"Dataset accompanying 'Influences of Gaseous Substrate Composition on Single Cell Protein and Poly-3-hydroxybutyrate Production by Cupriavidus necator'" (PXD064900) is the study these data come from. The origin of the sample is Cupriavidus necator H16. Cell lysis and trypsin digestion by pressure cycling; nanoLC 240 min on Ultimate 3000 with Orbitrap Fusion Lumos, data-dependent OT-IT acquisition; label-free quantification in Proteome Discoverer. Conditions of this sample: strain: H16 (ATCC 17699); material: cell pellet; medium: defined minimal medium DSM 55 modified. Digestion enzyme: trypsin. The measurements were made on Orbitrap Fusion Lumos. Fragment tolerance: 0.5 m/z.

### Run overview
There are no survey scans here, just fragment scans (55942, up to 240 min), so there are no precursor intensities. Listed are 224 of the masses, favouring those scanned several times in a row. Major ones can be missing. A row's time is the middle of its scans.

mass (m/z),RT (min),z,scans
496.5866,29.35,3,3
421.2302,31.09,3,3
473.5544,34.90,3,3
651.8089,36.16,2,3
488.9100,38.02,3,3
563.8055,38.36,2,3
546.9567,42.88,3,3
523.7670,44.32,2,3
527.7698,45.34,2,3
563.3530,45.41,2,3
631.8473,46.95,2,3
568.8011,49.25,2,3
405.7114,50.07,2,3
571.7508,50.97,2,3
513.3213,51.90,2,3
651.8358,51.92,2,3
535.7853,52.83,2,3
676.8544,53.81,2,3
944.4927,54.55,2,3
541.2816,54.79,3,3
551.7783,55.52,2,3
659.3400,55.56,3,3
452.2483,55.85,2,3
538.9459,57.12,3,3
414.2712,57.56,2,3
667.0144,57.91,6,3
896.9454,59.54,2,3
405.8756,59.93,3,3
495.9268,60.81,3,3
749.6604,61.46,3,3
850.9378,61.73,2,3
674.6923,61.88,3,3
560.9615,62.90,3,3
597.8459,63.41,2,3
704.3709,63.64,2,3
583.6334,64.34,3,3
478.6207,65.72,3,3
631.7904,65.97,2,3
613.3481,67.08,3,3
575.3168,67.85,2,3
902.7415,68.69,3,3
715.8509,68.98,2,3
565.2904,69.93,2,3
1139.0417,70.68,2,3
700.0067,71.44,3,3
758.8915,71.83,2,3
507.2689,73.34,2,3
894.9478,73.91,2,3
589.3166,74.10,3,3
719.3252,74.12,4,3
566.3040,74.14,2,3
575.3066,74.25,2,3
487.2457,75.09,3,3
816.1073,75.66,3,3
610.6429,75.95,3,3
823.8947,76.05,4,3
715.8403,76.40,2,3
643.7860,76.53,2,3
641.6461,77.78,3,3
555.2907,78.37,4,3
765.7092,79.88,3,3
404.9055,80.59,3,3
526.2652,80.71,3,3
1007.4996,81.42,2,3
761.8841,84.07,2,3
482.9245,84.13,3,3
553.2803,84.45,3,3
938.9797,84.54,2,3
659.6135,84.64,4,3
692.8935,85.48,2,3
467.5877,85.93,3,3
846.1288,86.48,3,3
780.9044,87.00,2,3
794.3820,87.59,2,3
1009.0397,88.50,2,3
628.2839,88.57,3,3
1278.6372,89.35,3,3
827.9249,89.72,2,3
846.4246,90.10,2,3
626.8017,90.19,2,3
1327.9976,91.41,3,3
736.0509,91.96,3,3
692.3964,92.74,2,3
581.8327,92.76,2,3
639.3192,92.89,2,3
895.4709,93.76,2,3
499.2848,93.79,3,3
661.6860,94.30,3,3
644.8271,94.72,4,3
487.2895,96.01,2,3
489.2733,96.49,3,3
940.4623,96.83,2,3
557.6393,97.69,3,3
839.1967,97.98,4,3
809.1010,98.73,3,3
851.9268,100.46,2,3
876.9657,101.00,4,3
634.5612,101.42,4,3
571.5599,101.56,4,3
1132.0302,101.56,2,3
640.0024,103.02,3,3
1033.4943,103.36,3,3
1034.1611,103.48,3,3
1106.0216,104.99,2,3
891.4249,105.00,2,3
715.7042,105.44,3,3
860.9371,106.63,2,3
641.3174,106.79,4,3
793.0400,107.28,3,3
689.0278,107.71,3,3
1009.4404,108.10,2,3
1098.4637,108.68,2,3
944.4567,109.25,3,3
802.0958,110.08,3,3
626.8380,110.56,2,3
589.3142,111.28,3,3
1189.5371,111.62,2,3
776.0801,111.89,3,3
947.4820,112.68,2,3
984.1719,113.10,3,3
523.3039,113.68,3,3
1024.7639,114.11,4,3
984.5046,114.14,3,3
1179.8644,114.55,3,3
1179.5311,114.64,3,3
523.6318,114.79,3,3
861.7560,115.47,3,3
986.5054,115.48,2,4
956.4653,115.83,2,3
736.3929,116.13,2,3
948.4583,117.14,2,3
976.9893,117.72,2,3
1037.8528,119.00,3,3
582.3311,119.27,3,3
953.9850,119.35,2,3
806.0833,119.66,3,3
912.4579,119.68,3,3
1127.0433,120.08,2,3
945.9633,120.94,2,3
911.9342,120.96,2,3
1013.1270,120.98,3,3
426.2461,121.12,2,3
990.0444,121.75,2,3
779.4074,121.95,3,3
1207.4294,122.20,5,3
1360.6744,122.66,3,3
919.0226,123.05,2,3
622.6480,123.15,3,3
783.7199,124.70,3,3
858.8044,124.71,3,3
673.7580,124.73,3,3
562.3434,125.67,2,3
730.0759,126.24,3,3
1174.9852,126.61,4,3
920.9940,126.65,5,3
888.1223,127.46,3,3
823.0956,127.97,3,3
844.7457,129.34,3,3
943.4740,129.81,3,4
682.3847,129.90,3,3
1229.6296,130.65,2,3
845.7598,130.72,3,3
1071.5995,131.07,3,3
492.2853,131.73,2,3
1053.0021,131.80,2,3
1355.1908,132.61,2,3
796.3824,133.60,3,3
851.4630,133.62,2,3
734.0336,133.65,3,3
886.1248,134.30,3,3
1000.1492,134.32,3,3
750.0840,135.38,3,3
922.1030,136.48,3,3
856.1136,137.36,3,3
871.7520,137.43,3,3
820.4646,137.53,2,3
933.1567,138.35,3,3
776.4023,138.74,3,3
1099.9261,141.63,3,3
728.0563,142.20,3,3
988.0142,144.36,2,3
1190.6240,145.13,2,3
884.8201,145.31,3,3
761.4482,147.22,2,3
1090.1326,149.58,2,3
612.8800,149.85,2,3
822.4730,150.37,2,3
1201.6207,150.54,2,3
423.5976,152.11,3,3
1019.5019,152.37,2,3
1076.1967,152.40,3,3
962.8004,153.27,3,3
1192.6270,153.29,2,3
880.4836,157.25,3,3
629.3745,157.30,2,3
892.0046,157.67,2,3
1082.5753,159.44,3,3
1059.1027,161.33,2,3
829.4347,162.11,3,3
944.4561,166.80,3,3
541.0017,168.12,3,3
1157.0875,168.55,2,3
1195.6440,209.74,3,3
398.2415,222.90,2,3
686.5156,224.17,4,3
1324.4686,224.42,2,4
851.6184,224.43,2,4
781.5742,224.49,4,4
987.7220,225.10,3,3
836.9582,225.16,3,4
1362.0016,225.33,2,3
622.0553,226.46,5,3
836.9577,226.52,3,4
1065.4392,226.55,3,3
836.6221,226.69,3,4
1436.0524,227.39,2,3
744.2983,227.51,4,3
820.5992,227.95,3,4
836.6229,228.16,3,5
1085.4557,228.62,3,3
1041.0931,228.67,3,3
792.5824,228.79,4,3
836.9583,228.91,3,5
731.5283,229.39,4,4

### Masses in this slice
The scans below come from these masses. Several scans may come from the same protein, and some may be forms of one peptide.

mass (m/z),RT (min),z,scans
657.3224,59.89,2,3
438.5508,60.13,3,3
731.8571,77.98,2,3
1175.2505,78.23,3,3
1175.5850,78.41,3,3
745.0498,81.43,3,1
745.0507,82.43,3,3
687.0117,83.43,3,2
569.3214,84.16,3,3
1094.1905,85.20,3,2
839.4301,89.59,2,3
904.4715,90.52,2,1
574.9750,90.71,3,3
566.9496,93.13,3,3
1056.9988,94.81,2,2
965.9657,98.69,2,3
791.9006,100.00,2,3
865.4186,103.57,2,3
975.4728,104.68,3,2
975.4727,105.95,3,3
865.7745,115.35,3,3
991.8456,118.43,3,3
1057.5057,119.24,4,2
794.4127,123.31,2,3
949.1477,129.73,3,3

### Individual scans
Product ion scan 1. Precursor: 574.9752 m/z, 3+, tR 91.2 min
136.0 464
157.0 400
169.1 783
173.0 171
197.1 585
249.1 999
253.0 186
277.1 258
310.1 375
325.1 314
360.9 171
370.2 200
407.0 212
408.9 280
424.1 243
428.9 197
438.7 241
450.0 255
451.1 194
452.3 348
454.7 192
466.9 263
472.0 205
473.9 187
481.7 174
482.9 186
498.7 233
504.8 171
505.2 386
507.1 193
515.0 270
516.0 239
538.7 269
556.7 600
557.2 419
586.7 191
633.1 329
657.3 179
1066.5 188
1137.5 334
Leading candidate: YLPVLAATNM(+15.99)QGVTTK
Conf.: 0.90
Source protein: ABC-type transporter, periplasmic component: HAAT family (H16_A3630, Q0K5N4)
Peak labels: immonium Y = 136.0 | a2 = 249.1 | y5^2 = 253.0 | b2 = 277.1 | y8-H2O^2 = 438.7 | b9^2 = 472.0 | y9^2 = 498.7 | y5 = 505.2 | y6 = 633.1 | b6 = 657.3 | y10 = 1066.5 | y11 = 1137.5

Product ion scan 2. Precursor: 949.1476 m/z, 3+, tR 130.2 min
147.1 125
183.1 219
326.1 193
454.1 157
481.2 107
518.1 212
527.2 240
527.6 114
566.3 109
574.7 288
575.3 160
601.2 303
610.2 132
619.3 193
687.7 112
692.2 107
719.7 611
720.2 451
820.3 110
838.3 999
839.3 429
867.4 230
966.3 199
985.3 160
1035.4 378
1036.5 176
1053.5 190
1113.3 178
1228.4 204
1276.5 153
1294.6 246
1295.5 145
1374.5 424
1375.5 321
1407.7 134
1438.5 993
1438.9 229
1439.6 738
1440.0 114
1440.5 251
Leading candidate: LAGPAAEGTVVSLAGLPLDQM(+15.99)PGGSTYEK
Conf.: 0.90
Source protein: ABC-type transporter, periplasmic component: HAAT family (H16_A3630, Q0K5N4)
Peak labels: y1 = 147.1 | b6 = 481.2 | b12^2 = 527.2 | b7 = 610.2 | b14^2 = 619.3 | y13^2 = 719.7 | y8-H2O = 820.3 | y8 = 838.3 | y8 iso1 = 839.3 | b10 = 867.4 | b11 = 966.3 | y9 = 985.3 | b12-H2O = 1035.4 | b12-H2O iso1 = 1036.5 | b12 = 1053.5 | y10 = 1113.3 | y11 = 1228.4 | b15-H2O or b27-H2O^2 = 1276.5 | b15 = 1294.6 | b15 iso1 = 1295.5 | b16 = 1407.7 | y13 = 1438.5

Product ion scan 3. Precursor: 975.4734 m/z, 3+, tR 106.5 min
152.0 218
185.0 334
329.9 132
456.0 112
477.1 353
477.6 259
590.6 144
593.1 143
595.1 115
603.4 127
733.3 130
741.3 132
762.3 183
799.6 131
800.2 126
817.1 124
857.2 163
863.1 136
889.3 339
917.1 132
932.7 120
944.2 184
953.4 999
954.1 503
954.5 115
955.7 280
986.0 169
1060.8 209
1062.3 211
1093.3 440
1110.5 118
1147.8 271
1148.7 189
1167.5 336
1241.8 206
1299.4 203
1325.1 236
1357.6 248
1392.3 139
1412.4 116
Leading candidate: LVDNGIQGM(+15.99)LGHFNSGTTIPASM(+15.99)VYNR
Conf.: 0.90
Source protein: ABC-type transporter, periplasmic component: HAAT family (H16_A3630, Q0K5N4)
Peak labels: a2 = 185.0 | y8^2 = 477.1 | b15^2 = 800.2 | b9 = 944.2 | y8 = 953.4 | y20^2 = 1093.3 | y10 = 1167.5 | y24^2 = 1299.4 | y13 = 1412.4

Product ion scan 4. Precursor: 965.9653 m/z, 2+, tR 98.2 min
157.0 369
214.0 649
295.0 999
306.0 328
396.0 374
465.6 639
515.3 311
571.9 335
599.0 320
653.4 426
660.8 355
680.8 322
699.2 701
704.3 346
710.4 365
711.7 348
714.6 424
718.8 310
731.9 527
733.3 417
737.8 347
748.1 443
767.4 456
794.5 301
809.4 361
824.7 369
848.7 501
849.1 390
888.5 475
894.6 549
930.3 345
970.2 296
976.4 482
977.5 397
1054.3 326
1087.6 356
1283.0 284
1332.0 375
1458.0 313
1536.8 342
Leading candidate: M(+15.99)M(+15.99)TSDTQQGSVIGAFVVK
Conf.: 0.90
Source protein: ABC-type transporter, periplasmic component: HAAT family (H16_A3630, Q0K5N4)
Peak labels: b2 = 295.0 | b3 = 396.0 | b6 = 699.2 | y7 = 733.3 | y10 = 976.4

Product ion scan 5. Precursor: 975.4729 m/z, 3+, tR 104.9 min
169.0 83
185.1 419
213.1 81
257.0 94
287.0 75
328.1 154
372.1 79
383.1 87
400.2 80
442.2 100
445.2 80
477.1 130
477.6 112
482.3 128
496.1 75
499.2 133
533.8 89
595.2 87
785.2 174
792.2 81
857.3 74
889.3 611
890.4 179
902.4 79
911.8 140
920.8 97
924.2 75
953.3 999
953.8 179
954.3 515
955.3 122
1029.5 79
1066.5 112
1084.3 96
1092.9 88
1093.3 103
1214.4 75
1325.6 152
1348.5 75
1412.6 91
Same precursor as scan 3, but 2 min earlier. Recurring here: scan 3's y8, y8^2, y13 and y20^2.
Leading candidate: LVDNGIQGM(+15.99)LGHFNSGTTIPASM(+15.99)VYNR
Conf.: 0.90
Source protein: ABC-type transporter, periplasmic component: HAAT family (H16_A3630, Q0K5N4)
Peak labels: a2 = 185.1 | b2 = 213.1 | b3 = 328.1 | b4 = 442.2 | y8^2 = 477.1 | b5 = 499.2 | y9^2 = 533.8 | b6-NH3 = 595.2 | y6 = 785.2 | b18-H2O^2 = 920.8 | y8 = 953.3 | a10 = 1029.5 | y9 = 1066.5 | y20^2 = 1093.3 | y12 = 1325.6 | y25-NH3^2 = 1348.5 | y13 = 1412.6

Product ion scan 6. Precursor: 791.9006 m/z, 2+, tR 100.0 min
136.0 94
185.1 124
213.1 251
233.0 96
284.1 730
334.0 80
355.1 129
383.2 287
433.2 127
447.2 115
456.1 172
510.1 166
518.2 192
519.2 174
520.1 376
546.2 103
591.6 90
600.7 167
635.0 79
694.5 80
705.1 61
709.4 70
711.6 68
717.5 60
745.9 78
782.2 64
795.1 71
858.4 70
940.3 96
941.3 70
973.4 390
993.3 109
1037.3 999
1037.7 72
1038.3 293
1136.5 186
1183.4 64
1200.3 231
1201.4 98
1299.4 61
Leading candidate: VIAVYPGTFDPM(+15.99)TR
Conf.: 0.99
Source protein: Phosphopantetheine adenylyltransferase (coaD, Q0KEQ3)
Peak labels: immonium Y = 136.0 | a2 = 185.1 | b2 = 213.1 | b3 = 284.1 | a4 = 355.1 | b4 = 383.2 | y7-H2O^2 = 433.2 | y9-H2O^2 = 510.1 | a5 = 518.2 | y4 = 520.1 | b5 = 546.2 | y10^2 = 600.7 | y5 = 635.0 | y6 = 782.2 | y8 = 940.3 | y8 iso1 = 941.3 | y9 = 1037.3 | y10-NH3 = 1183.4 | y10 = 1200.3 | y10 iso1 = 1201.4 | y11 = 1299.4

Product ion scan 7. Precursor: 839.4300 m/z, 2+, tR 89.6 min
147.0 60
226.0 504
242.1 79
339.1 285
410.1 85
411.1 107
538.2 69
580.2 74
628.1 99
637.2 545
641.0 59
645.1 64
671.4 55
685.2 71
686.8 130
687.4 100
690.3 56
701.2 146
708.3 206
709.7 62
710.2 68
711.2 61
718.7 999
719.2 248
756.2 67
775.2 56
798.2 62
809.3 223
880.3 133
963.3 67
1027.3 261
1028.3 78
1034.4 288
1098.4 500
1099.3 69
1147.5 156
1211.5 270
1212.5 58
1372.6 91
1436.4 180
Leading candidate: AGIPQIAM(+15.99)ATAPEYTK
Conf.: 0.99
Source protein: ABC-type transporter, periplasmic component: HAAT family (H16_A3630, Q0K5N4)
Peak labels: y1 = 147.0 | b3 = 242.1 | b4 = 339.1 | y3 = 411.1 | b6 = 580.2 | y5 = 637.2 | y6-H2O = 690.3 | y6 = 708.3 | y13-H2O^2 = 709.7 | y13^2 = 718.7 | y14^2 = 775.2 | b8 = 798.2 | y7 = 809.3 | y8 = 880.3 | y9 = 1027.3 | y9 iso1 = 1028.3 | y10 = 1098.4 | y10 iso1 = 1099.3 | y11 = 1211.5 | y11 iso1 = 1212.5 | y13 = 1436.4

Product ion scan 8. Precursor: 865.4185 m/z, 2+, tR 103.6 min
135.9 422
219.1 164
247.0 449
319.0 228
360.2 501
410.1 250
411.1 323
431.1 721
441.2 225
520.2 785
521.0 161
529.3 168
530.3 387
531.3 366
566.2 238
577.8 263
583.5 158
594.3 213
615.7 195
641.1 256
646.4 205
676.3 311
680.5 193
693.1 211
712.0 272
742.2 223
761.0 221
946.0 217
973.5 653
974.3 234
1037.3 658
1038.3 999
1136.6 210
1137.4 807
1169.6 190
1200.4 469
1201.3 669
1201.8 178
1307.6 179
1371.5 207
Relative to scan 6, this peptide measures about 147.04 Da heavier. Shared peaks include that scan's y4, y9 and y10. Moved by the same mass: scan 6's b2 to 360.2 (b3 here), b3 to 431.1 (b4 here), b4 to 530.3 (b5 here), b5 to 693.1 (b6 here).
Leading candidate: M(+15.99)VIAVYPGTFDPM(+15.99)TR
Conf.: 0.99
Source protein: Phosphopantetheine adenylyltransferase (coaD, Q0KEQ3)
Peak labels: immonium Y = 135.9 | a2 = 219.1 | b2 = 247.0 | b3 = 360.2 | b4 = 431.1 | y4 = 520.2 | y4 iso1 = 521.0 | b5 = 530.3 | b6 = 693.1 | y13^2 = 742.2 | y9 = 1037.3 | y10 = 1200.4 | b12 = 1307.6

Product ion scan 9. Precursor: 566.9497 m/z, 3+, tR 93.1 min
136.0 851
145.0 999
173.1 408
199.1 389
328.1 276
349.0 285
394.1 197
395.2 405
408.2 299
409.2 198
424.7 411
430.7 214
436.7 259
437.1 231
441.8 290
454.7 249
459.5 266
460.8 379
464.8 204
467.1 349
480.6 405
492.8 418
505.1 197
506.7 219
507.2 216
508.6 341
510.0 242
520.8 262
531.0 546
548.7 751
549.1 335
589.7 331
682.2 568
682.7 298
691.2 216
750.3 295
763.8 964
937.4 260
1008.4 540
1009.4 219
Leading candidate: TAYGQGLADEFEKAAK
Conf.: 0.90
Source protein: ABC-type transporter, periplasmic component: HAAT family (H16_A3630, Q0K5N4)
Peak labels: immonium Y = 136.0 | a2 = 145.0 | b2 = 173.1 | y9^2 = 505.1 | y14^3 = 510.0 | y11^2 = 589.7 | y13^2 = 682.2 | b7 = 691.2 | y14^2 = 763.8 | y8 = 937.4 | y9 = 1008.4 | y9 iso1 = 1009.4

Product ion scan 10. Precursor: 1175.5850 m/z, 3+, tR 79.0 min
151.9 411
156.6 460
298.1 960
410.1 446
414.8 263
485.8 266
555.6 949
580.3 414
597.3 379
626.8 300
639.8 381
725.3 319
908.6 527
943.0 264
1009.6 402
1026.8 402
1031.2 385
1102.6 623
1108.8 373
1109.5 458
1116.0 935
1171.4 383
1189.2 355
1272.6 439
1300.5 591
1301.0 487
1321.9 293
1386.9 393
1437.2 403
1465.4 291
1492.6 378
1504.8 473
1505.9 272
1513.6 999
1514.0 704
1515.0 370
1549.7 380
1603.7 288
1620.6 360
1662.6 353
Leading candidate: SLPEAPGTATPGSQPGTQPESPSAPAPQASERPAVR at M+1
Conf.: 0.80
Not ruled out: SLPEAPGTATPGSQ(+0.98)PGTQPESPSAPAPQASERPAVR (prob. 0.05)
Source protein: Putative phosphoenolpyruvate synthase regulatory protein (ydiA, A0A1K0JR20)
Peak labels for the leading candidate: b3 = 298.1 | y5-H2O = 580.3 | y12^2 = 639.8 | y31^3 = 1009.6 | y34^3 = 1108.8 | y22^2 = 1116.0 | y26^2 = 1300.5 | y29^2 = 1437.2 | y30^2 = 1465.4 | y31^2 = 1513.6 | b17 or y32^2 = 1549.7 | y16-NH3 = 1603.7 | y16 = 1620.6 | y34^2 = 1662.6

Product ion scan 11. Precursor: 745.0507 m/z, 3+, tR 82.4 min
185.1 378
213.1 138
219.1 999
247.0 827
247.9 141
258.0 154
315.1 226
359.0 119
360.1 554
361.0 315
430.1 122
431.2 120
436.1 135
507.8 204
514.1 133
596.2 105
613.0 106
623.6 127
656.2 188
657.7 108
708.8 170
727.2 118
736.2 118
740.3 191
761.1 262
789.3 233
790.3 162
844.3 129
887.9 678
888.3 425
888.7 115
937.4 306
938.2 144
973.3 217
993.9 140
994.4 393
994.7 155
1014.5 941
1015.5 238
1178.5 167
Leading candidate: FVLVSEDDQADPKTGSVVAQK
Conf.: 0.90
Source protein: ABC-type transporter, periplasmic component: HAAT family (H16_A3630, Q0K5N4)
Peak labels: a2 = 219.1 | b2 = 247.0 | y2-NH3 = 258.0 | b3 = 360.1 | y10^2 = 507.8 | y8 = 789.3 | y16^2 = 844.3 | y17^2 = 887.9 | y18^2 = 937.4 | y19^2 = 994.4 | y10 = 1014.5 | y10 iso1 = 1015.5

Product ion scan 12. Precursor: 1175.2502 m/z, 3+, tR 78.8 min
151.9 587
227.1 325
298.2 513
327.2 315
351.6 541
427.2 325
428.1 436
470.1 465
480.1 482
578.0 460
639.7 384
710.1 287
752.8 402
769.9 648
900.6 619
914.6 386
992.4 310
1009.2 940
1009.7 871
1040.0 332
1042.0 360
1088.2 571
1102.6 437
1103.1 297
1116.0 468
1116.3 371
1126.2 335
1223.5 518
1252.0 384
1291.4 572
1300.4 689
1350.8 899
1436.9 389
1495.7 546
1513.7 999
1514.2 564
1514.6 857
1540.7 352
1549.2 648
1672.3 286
Leading candidate: SLPEAPGTATPGSQPGTQPESPSAPAPQASERPAVR
Conf.: 0.90
Source protein: Putative phosphoenolpyruvate synthase regulatory protein (ydiA, A0A1K0JR20)
Peak labels: b3 = 298.2 | b4 = 427.2 | y14-H2O^2 = 710.1 | y31^3 = 1009.7 | b23^2 = 1088.2 | y22^2 = 1116.0 | y24^2 = 1223.5 | y25^2 = 1252.0 | y26^2 = 1300.4 | y27^2 = 1350.8 | y14 or y29^2 = 1436.9 | y31^2 = 1513.7 | y32^2 = 1549.2

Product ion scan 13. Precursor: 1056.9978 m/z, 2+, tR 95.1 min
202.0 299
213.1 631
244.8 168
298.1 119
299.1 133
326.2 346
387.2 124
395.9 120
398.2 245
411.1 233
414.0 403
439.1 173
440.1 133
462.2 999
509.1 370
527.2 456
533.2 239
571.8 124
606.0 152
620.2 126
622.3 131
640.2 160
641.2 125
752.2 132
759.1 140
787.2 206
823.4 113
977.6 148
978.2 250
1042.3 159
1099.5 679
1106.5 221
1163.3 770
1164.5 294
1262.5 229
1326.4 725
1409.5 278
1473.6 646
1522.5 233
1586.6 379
Leading candidate: SNPDIIFYGGAETQSAPM(+15.99)AK
Conf.: 0.99
Source protein: ABC-type transporter, periplasmic component: HAAT family (H16_A3630, Q0K5N4)
Peak labels: b2 = 202.0 | b3 = 299.1 | b4-H2O = 395.9 | b4 = 414.0 | y4 = 462.2 | b5-H2O = 509.1 | b5 = 527.2 | y5 = 533.2 | y6 = 620.2 | b6-H2O = 622.3 | b6 = 640.2 | a7 = 759.1 | b7 = 787.2 | y9 = 978.2 | y11 = 1106.5 | y12 = 1163.3 | y12 iso1 = 1164.5 | y13 = 1326.4 | y14 = 1473.6 | y15 = 1586.6

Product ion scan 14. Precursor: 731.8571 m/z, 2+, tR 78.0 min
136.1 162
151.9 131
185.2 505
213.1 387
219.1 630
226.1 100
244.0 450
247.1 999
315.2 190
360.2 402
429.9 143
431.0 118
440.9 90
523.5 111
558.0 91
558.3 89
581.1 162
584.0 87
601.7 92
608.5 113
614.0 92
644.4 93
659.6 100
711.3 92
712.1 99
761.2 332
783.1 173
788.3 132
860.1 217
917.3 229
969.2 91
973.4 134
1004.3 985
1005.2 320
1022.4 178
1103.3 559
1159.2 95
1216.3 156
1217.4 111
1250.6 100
Compared with scan 11, the neutral mass is about 770.43 Da lighter. Shared peaks include that scan's b2 and b3. Shifted by that mass: that scan's y10 to 244.0 (y2 here).
Leading candidate: FVLVSEDDQADPK
Conf.: 0.99
Source protein: ABC-type transporter, periplasmic component: HAAT family (H16_A3630, Q0K5N4)
Peak labels: a2 = 219.1 | y2-H2O = 226.1 | y2 = 244.0 | b2 = 247.1 | b3 = 360.2 | y5 = 558.3 | y7 = 788.3 | y8 = 917.3 | y9 = 1004.3 | y9 iso1 = 1005.2 | y10 = 1103.3 | y11 = 1216.3 | y11 iso1 = 1217.4

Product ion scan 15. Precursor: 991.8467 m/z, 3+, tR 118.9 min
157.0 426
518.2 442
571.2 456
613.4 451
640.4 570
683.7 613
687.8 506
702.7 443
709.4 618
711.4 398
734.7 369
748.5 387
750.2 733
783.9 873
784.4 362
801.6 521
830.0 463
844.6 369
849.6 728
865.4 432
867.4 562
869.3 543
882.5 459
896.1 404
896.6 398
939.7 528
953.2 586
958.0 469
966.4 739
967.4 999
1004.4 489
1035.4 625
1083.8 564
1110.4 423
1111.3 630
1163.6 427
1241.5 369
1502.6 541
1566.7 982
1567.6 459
Against scan 2, the neutral mass is about 128.10 Da heavier. Moved by the same mass, divided by the ion's charge: scan 2's y8 to 966.4 (y9 here), y10 to 1241.5 (y11 here), y13 to 1566.7 (y14 here), y13^2 to 783.9 (y14^2 here).
Leading candidate: LAGPAAEGTVVSLAGLPLDQM(+15.99)PGGSTYEKK
Conf.: 0.60
Source protein: ABC-type transporter, periplasmic component: HAAT family (H16_A3630, Q0K5N4), if the peptide is right
Peak labels: a2 = 157.0 | y14^2 = 783.9 | b10 or b19^2 = 867.4 | y8 = 869.3 | y9 = 966.4 | y19^2 or b21^2 = 1004.4 | b24^2 = 1110.4 | y11 = 1241.5 | y14 = 1566.7 | y14 iso1 = 1567.6

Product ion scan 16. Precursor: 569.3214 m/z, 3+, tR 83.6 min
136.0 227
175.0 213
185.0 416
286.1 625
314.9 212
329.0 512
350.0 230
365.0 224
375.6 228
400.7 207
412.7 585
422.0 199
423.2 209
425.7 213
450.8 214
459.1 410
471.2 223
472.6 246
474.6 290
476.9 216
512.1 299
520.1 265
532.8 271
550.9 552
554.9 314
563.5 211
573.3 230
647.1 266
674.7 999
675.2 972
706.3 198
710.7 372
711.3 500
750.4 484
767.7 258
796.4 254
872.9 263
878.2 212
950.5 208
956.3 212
Leading candidate: GDLKDGGITVYKVVGGK
Conf.: 0.99
Source protein: ABC-type transporter, periplasmic component: HAAT family (H16_A3630, Q0K5N4)
Peak labels: immonium Y = 136.0 | b3 = 286.1 | y7^2 = 375.6 | y8^2 or y13-H2O^3 = 425.7 | y5 = 459.1 | b5-NH3 or y15^3 = 512.1 | y10^2 = 532.8 | parent-H2O^3 = 563.5 | y13^2 = 647.1 | y14^2 = 711.3 | y7 = 750.4 | y15^2 = 767.7 | y9 = 950.5 | b10 = 956.3

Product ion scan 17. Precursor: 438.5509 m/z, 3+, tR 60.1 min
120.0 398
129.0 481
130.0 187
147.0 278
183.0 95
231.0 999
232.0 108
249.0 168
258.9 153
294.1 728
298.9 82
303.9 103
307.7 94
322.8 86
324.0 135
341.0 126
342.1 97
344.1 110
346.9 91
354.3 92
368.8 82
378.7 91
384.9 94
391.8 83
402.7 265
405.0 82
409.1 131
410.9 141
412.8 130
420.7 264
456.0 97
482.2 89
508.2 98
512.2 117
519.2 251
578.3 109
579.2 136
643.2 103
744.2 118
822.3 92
Leading candidate: EFTNDKAVDFK
Conf.: 0.99
Source protein: ABC-type transporter, periplasmic component: HAAT family (H16_A3630, Q0K5N4)
Peak labels: immonium F = 120.0 | y1-H2O = 129.0 | y1 = 147.0 | a2 = 249.0 | y2 = 294.1 | y6^2 = 354.3 | y3 = 409.1 | y4 = 508.2 | y9^2 = 519.2 | y5 = 579.2 | y7 = 822.3

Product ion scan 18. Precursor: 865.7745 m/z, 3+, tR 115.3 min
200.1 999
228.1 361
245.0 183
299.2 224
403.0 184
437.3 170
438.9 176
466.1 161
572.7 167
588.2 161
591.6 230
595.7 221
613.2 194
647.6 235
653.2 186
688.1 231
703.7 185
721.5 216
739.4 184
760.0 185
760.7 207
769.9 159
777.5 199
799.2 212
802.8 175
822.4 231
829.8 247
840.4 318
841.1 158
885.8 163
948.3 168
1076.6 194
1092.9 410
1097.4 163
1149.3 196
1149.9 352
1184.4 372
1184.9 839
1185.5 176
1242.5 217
Leading candidate: NIAIVDDRTAYGQGLADEFEKAAK
Conf.: 0.90
Source protein: ABC-type transporter, periplasmic component: HAAT family (H16_A3630, Q0K5N4)
Peak labels: a2 or y2-H2O = 200.1 | b2 = 228.1 | b3 = 299.2 | b21^3 = 769.9 | y15^2 = 799.2 | y7 = 822.4 | b16^2 = 829.8 | y20^2 = 1092.9 | y21^2 = 1149.3 | y22^2 = 1184.9

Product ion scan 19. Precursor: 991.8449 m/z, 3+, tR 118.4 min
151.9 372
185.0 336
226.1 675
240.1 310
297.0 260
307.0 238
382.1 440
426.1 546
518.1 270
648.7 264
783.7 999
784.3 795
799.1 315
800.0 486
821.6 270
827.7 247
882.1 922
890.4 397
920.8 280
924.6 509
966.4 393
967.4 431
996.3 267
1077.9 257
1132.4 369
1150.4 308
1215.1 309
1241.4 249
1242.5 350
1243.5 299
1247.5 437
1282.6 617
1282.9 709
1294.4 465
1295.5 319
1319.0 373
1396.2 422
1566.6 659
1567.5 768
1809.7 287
Against scan 2, this peptide measures about 128.09 Da heavier. Moved by the same mass, divided by the ion's charge: scan 2's y10 to 1241.4 (y11 here), y13 to 1566.6 (y14 here), y13^2 to 783.7 (y14^2 here).
Leading candidate: LAGPAAEGTVVSLAGLPLDQM(+15.99)PGGSTYEKK
Conf.: 0.60
Source protein: ABC-type transporter, periplasmic component: HAAT family (H16_A3630, Q0K5N4), if the peptide is right
Peak labels: b2 = 185.0 | a5 = 382.1 | y14^2 = 783.7 | y9 or b11 = 966.4 | y11 = 1241.4 | y24^2 = 1247.5 | y25^2 = 1282.9 | y14 = 1566.6 | y14 iso1 = 1567.5

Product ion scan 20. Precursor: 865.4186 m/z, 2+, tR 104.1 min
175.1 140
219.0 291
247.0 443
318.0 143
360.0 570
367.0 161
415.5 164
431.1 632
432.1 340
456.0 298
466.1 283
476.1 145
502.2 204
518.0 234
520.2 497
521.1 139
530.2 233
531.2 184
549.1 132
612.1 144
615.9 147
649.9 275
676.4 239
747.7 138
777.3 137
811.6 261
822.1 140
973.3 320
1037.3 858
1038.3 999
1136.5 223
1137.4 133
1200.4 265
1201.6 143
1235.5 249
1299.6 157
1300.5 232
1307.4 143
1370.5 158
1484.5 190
Same precursor as scan 8. The peaks in common include scan 8's b2, b3, b4, b5, b12, y4, y9 and y10.
Leading candidate: M(+15.99)VIAVYPGTFDPM(+15.99)TR
Conf.: 0.99
Source protein: Phosphopantetheine adenylyltransferase (coaD, Q0KEQ3)
Peak labels: y1 = 175.1 | a2 = 219.0 | b2 = 247.0 | b3 = 360.0 | b4 = 431.1 | a5 or y4-H2O = 502.2 | y4 = 520.2 | y4 iso1 = 521.1 | b5 = 530.2 | y9 = 1037.3 | y10 = 1200.4 | y11 = 1299.6 | b12 = 1307.4 | y12 = 1370.5

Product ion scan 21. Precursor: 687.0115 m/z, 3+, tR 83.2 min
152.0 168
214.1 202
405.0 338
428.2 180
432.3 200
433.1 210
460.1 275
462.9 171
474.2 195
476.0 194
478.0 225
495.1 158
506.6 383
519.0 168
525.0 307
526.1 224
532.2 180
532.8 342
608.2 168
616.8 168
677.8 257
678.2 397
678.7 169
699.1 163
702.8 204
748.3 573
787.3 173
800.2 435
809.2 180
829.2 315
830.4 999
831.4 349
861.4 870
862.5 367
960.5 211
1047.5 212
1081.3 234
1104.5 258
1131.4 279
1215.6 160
Relative to scan 4, the neutral mass is about 128.10 Da heavier. Shared peaks include scan 4's b6. Moved by the same mass: that scan's y7 to 861.4 (y8 here), y10 to 1104.5 (y11 here).
Leading candidate: M(+15.99)M(+15.99)TSDTQQGSVIGAFVVKK
Conf.: 0.90
Source protein: ABC-type transporter, periplasmic component: HAAT family (H16_A3630, Q0K5N4)
Peak labels: b8^2 = 478.0 | b9^2 = 506.6 | y12-NH3^2 or y12-H2O^2 = 608.2 | y12^2 = 616.8 | b6 = 699.1 | y7 = 748.3 | b7-H2O = 809.2 | y8 = 861.4 | y8 iso1 = 862.5 | y9 = 960.5 | y10 = 1047.5 | b10-H2O = 1081.3 | y11 = 1104.5 | y12-NH3 = 1215.6

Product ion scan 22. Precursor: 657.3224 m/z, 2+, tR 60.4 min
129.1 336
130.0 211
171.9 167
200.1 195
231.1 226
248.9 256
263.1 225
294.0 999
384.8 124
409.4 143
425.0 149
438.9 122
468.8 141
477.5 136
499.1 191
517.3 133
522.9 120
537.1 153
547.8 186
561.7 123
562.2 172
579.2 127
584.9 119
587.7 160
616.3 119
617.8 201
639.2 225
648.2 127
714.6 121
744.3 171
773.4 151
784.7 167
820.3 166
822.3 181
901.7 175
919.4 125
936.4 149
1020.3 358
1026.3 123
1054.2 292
Same neutral mass as scan 17, in a different charge state and at about the same time. The peaks in common include that scan's y2, y5 and y7.
Leading candidate: EFTNDKAVDFK
Conf.: 0.99
Source protein: ABC-type transporter, periplasmic component: HAAT family (H16_A3630, Q0K5N4)
Peak labels: y1-H2O = 129.1 | a2 = 248.9 | y2 = 294.0 | y8^2 = 468.8 | y5-NH3 = 562.2 | y5 = 579.2 | parent-H2O^2 = 648.2 | y7 = 822.3 | y8-NH3 = 919.4 | y8 = 936.4 | b9 = 1020.3

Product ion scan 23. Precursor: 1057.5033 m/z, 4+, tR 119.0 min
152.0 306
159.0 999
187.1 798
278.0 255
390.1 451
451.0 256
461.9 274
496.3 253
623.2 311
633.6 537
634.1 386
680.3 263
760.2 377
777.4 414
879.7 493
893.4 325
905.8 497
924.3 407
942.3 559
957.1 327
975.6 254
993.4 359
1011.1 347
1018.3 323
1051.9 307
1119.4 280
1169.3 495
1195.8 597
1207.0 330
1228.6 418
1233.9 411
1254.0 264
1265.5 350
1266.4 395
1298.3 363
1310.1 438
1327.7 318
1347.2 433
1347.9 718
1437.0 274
Leading candidate: SVLDQVAQTLGQHQDVSAN(+0.98)VVGHTDSTGNPNYNM(+15.99)QLSQR at M+1
Conf.: 0.35
Not ruled out: SVLDQVAQTLGQHQDVSANVVGHTDSTGNPNYN(+0.98)M(+15.99)QLSQR at M+1 (prob. 0.15); SVLDQVAQTLGQHQDVSANVVGHTDSTGNPNYNM(+15.99)QLSQR at M+2 (prob. 0.15); SVLDQVAQTLGQHQDVSANVVGHTDSTGN(+0.98)PNYNM(+15.99)QLSQR at M+1 (prob. 0.10)
Source protein: OmpA family protein (H16_A2944, Q0K7K1), if the peptide is right
Peak labels for the leading candidate: y2^2 = 152.0 | a2 = 159.0 | b2 = 187.1 | y3 = 390.1 | b13-H2O^2 = 680.3 | b9 = 942.3 | y18^2 = 1018.3 | y9 = 1169.3 | y33^3 = 1195.8 | y34^3 = 1228.6 | y23^2 = 1254.0 | y10 = 1266.4 | y37^3 = 1347.2

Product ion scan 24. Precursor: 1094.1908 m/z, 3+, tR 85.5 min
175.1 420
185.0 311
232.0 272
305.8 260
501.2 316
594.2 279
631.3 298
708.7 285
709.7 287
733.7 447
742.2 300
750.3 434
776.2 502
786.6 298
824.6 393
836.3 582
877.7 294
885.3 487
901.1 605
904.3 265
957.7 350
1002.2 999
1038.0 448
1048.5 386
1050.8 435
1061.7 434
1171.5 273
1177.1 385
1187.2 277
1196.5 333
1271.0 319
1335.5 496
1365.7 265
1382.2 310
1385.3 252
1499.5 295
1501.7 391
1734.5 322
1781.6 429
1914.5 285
Leading candidate: LATSPAAPTSPTVGDDDNAPDTGQPSSVTGGAVAR
Conf.: 0.90
Source protein: DUF3426 domain-containing protein (H16_A3174, Q0K6X2)
Peak labels: y1 = 175.1 | b2 = 185.0 | y11^2 = 501.2 | b7-H2O or y13^2 = 594.2 | y7 = 631.3 | y16^2 = 750.3 | y10 = 904.3 | y20^2 = 957.7 | y28^2 = 1335.5 | y16 = 1499.5 | b19 = 1781.6

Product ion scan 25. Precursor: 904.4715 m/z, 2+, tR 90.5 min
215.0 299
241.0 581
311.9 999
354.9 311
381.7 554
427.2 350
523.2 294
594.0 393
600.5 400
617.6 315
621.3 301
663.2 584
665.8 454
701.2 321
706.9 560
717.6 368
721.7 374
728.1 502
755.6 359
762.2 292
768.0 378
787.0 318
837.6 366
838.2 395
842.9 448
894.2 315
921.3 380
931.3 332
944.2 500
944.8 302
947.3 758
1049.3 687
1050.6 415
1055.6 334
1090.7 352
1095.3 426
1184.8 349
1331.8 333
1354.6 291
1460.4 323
Leading candidate: no reliable match

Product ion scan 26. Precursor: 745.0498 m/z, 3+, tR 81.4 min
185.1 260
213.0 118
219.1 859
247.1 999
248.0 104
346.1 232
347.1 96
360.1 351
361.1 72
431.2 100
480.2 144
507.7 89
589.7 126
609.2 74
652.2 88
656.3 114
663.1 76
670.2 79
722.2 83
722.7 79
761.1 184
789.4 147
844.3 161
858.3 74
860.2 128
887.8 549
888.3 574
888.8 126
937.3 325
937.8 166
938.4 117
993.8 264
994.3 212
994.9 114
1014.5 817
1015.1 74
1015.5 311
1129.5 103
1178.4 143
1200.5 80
The same precursor as scan 11. Recurring here: that scan's b2, b3, y8, y10, y10^2, y16^2, y17^2 and y18^2.
Leading candidate: FVLVSEDDQADPKTGSVVAQK
Conf.: 0.99
Source protein: ABC-type transporter, periplasmic component: HAAT family (H16_A3630, Q0K5N4)
Peak labels: a2 = 219.1 | b2 = 247.1 | y3 = 346.1 | b3 = 360.1 | b3 iso1 = 361.1 | a4 = 431.2 | y10^2 = 507.7 | y19^3 = 663.1 | y7-H2O = 670.2 | y14^2 = 722.2 | y8 = 789.4 | y16^2 = 844.3 | y17^2 = 888.3 | y18^2 = 937.3 | y19^2 = 993.8 | y10 = 1014.5 | y11 = 1129.5 | y12 = 1200.5

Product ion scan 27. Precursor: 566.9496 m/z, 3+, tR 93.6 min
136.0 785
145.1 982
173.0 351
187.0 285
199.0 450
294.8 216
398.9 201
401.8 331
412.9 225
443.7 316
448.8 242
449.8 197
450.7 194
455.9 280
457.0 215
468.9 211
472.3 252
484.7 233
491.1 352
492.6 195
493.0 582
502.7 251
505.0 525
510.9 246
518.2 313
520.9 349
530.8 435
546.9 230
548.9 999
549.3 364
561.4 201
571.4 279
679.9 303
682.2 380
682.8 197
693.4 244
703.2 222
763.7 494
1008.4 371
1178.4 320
The same precursor as scan 9. Recurring here: scan 9's b2, y9, y9^2, y13^2 and y14^2.
Leading candidate: TAYGQGLADEFEKAAK
Conf.: 0.99
Source protein: ABC-type transporter, periplasmic component: HAAT family (H16_A3630, Q0K5N4)
Peak labels: immonium Y = 136.0 | a2 or y3^2 = 145.1 | b2 = 173.0 | y8^2 = 468.9 | y9^2 = 505.0 | b5 = 520.9 | y10^2 = 561.4 | y13^2 = 682.2 | y6 = 693.4 | y14^2 = 763.7 | y9 = 1008.4 | y11 = 1178.4

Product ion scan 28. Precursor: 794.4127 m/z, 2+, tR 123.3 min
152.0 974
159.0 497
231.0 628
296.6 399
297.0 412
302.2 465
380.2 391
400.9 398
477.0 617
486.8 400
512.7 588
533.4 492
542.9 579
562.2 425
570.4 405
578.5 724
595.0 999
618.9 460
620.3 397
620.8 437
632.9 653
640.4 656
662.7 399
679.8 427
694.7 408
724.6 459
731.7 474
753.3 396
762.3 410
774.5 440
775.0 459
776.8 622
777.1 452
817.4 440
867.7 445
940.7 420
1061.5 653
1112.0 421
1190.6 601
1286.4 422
Leading candidate: TEAPAGPVFAPDFLR
Conf.: 0.25
Source protein: DUF3426 domain-containing protein (H16_A3174, Q0K6X2), if the peptide is right
Peak labels: b2 = 231.0 | b3 = 302.2 | y9 = 1061.5 | y12 = 1286.4

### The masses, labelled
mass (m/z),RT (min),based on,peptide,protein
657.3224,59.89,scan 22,EFTNDKAVDFK,"ABC-type transporter, periplasmic component: HAAT family (Q0K5N4)"
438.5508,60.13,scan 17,EFTNDKAVDFK,"ABC-type transporter, periplasmic component: HAAT family (Q0K5N4)"
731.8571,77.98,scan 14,FVLVSEDDQADPK,"ABC-type transporter, periplasmic component: HAAT family (Q0K5N4)"
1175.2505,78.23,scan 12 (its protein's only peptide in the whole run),SLPEAPGTATPGSQPGTQPESPSAPAPQASERPAVR,ydiA (rests on one peptide)
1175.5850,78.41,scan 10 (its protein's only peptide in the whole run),SLPEAPGTATPGSQPGTQPESPSAPAPQASERPAVR at M+1 (uncertain),ydiA (rests on one peptide)
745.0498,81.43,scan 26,FVLVSEDDQADPKTGSVVAQK,"ABC-type transporter, periplasmic component: HAAT family (Q0K5N4)"
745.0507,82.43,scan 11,FVLVSEDDQADPKTGSVVAQK,"ABC-type transporter, periplasmic component: HAAT family (Q0K5N4)"
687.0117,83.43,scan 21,M(+15.99)M(+15.99)TSDTQQGSVIGAFVVKK,"ABC-type transporter, periplasmic component: HAAT family (Q0K5N4)"
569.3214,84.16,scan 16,GDLKDGGITVYKVVGGK,"ABC-type transporter, periplasmic component: HAAT family (Q0K5N4)"
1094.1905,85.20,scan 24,LATSPAAPTSPTVGDDDNAPDTGQPSSVTGGAVAR,DUF3426 domain-containing protein (Q0K6X2)
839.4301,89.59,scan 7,AGIPQIAM(+15.99)ATAPEYTK,"ABC-type transporter, periplasmic component: HAAT family (Q0K5N4)"
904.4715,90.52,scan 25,no label,-
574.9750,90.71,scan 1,YLPVLAATNM(+15.99)QGVTTK,"ABC-type transporter, periplasmic component: HAAT family (Q0K5N4)"
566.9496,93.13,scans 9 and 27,TAYGQGLADEFEKAAK,"ABC-type transporter, periplasmic component: HAAT family (Q0K5N4)"
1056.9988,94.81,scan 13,SNPDIIFYGGAETQSAPM(+15.99)AK,"ABC-type transporter, periplasmic component: HAAT family (Q0K5N4)"
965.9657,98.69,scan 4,M(+15.99)M(+15.99)TSDTQQGSVIGAFVVK,"ABC-type transporter, periplasmic component: HAAT family (Q0K5N4)"
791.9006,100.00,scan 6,VIAVYPGTFDPM(+15.99)TR,coaD
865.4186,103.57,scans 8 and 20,M(+15.99)VIAVYPGTFDPM(+15.99)TR,coaD
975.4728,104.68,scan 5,LVDNGIQGM(+15.99)LGHFNSGTTIPASM(+15.99)VYNR,"ABC-type transporter, periplasmic component: HAAT family (Q0K5N4)"
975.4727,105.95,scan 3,LVDNGIQGM(+15.99)LGHFNSGTTIPASM(+15.99)VYNR,"ABC-type transporter, periplasmic component: HAAT family (Q0K5N4)"
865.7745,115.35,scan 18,NIAIVDDRTAYGQGLADEFEKAAK,"ABC-type transporter, periplasmic component: HAAT family (Q0K5N4)"
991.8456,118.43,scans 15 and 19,LAGPAAEGTVVSLAGLPLDQM(+15.99)PGGSTYEKK (uncertain),"ABC-type transporter, periplasmic component: HAAT family (Q0K5N4), if the peptide is right"
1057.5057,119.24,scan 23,SVLDQVAQTLGQHQDVSAN(+0.98)VVGHTDSTGNPNYNM(+15.99)QLSQR at M+1 (only a guess),"OmpA family protein (Q0K7K1), if the peptide is right"
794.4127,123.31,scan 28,TEAPAGPVFAPDFLR (only a guess),"DUF3426 domain-containing protein (Q0K6X2), if the peptide is right"
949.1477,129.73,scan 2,LAGPAAEGTVVSLAGLPLDQM(+15.99)PGGSTYEK,"ABC-type transporter, periplasmic component: HAAT family (Q0K5N4)"

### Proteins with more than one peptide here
- Scans 1, 2, 3, 4, 5, 7, 9, 11, 13, 14, 16, 17, 18, 21, 22, 26 and 27: 13 peptides of ABC-type transporter, periplasmic component: HAAT family (H16_A3630, Q0K5N4). These scans cover residues 76-139, 148-166, 171-194, 204-214, 223-242, 267-295, 334-349 and 357-373 of its 383 residues. Scans 15 and 19 may belong here too.
- Scans 6, 8 and 20: 2 peptides of Phosphopantetheine adenylyltransferase (coaD, Q0KEQ3). These scans cover residues 1-15 of its 161 residues.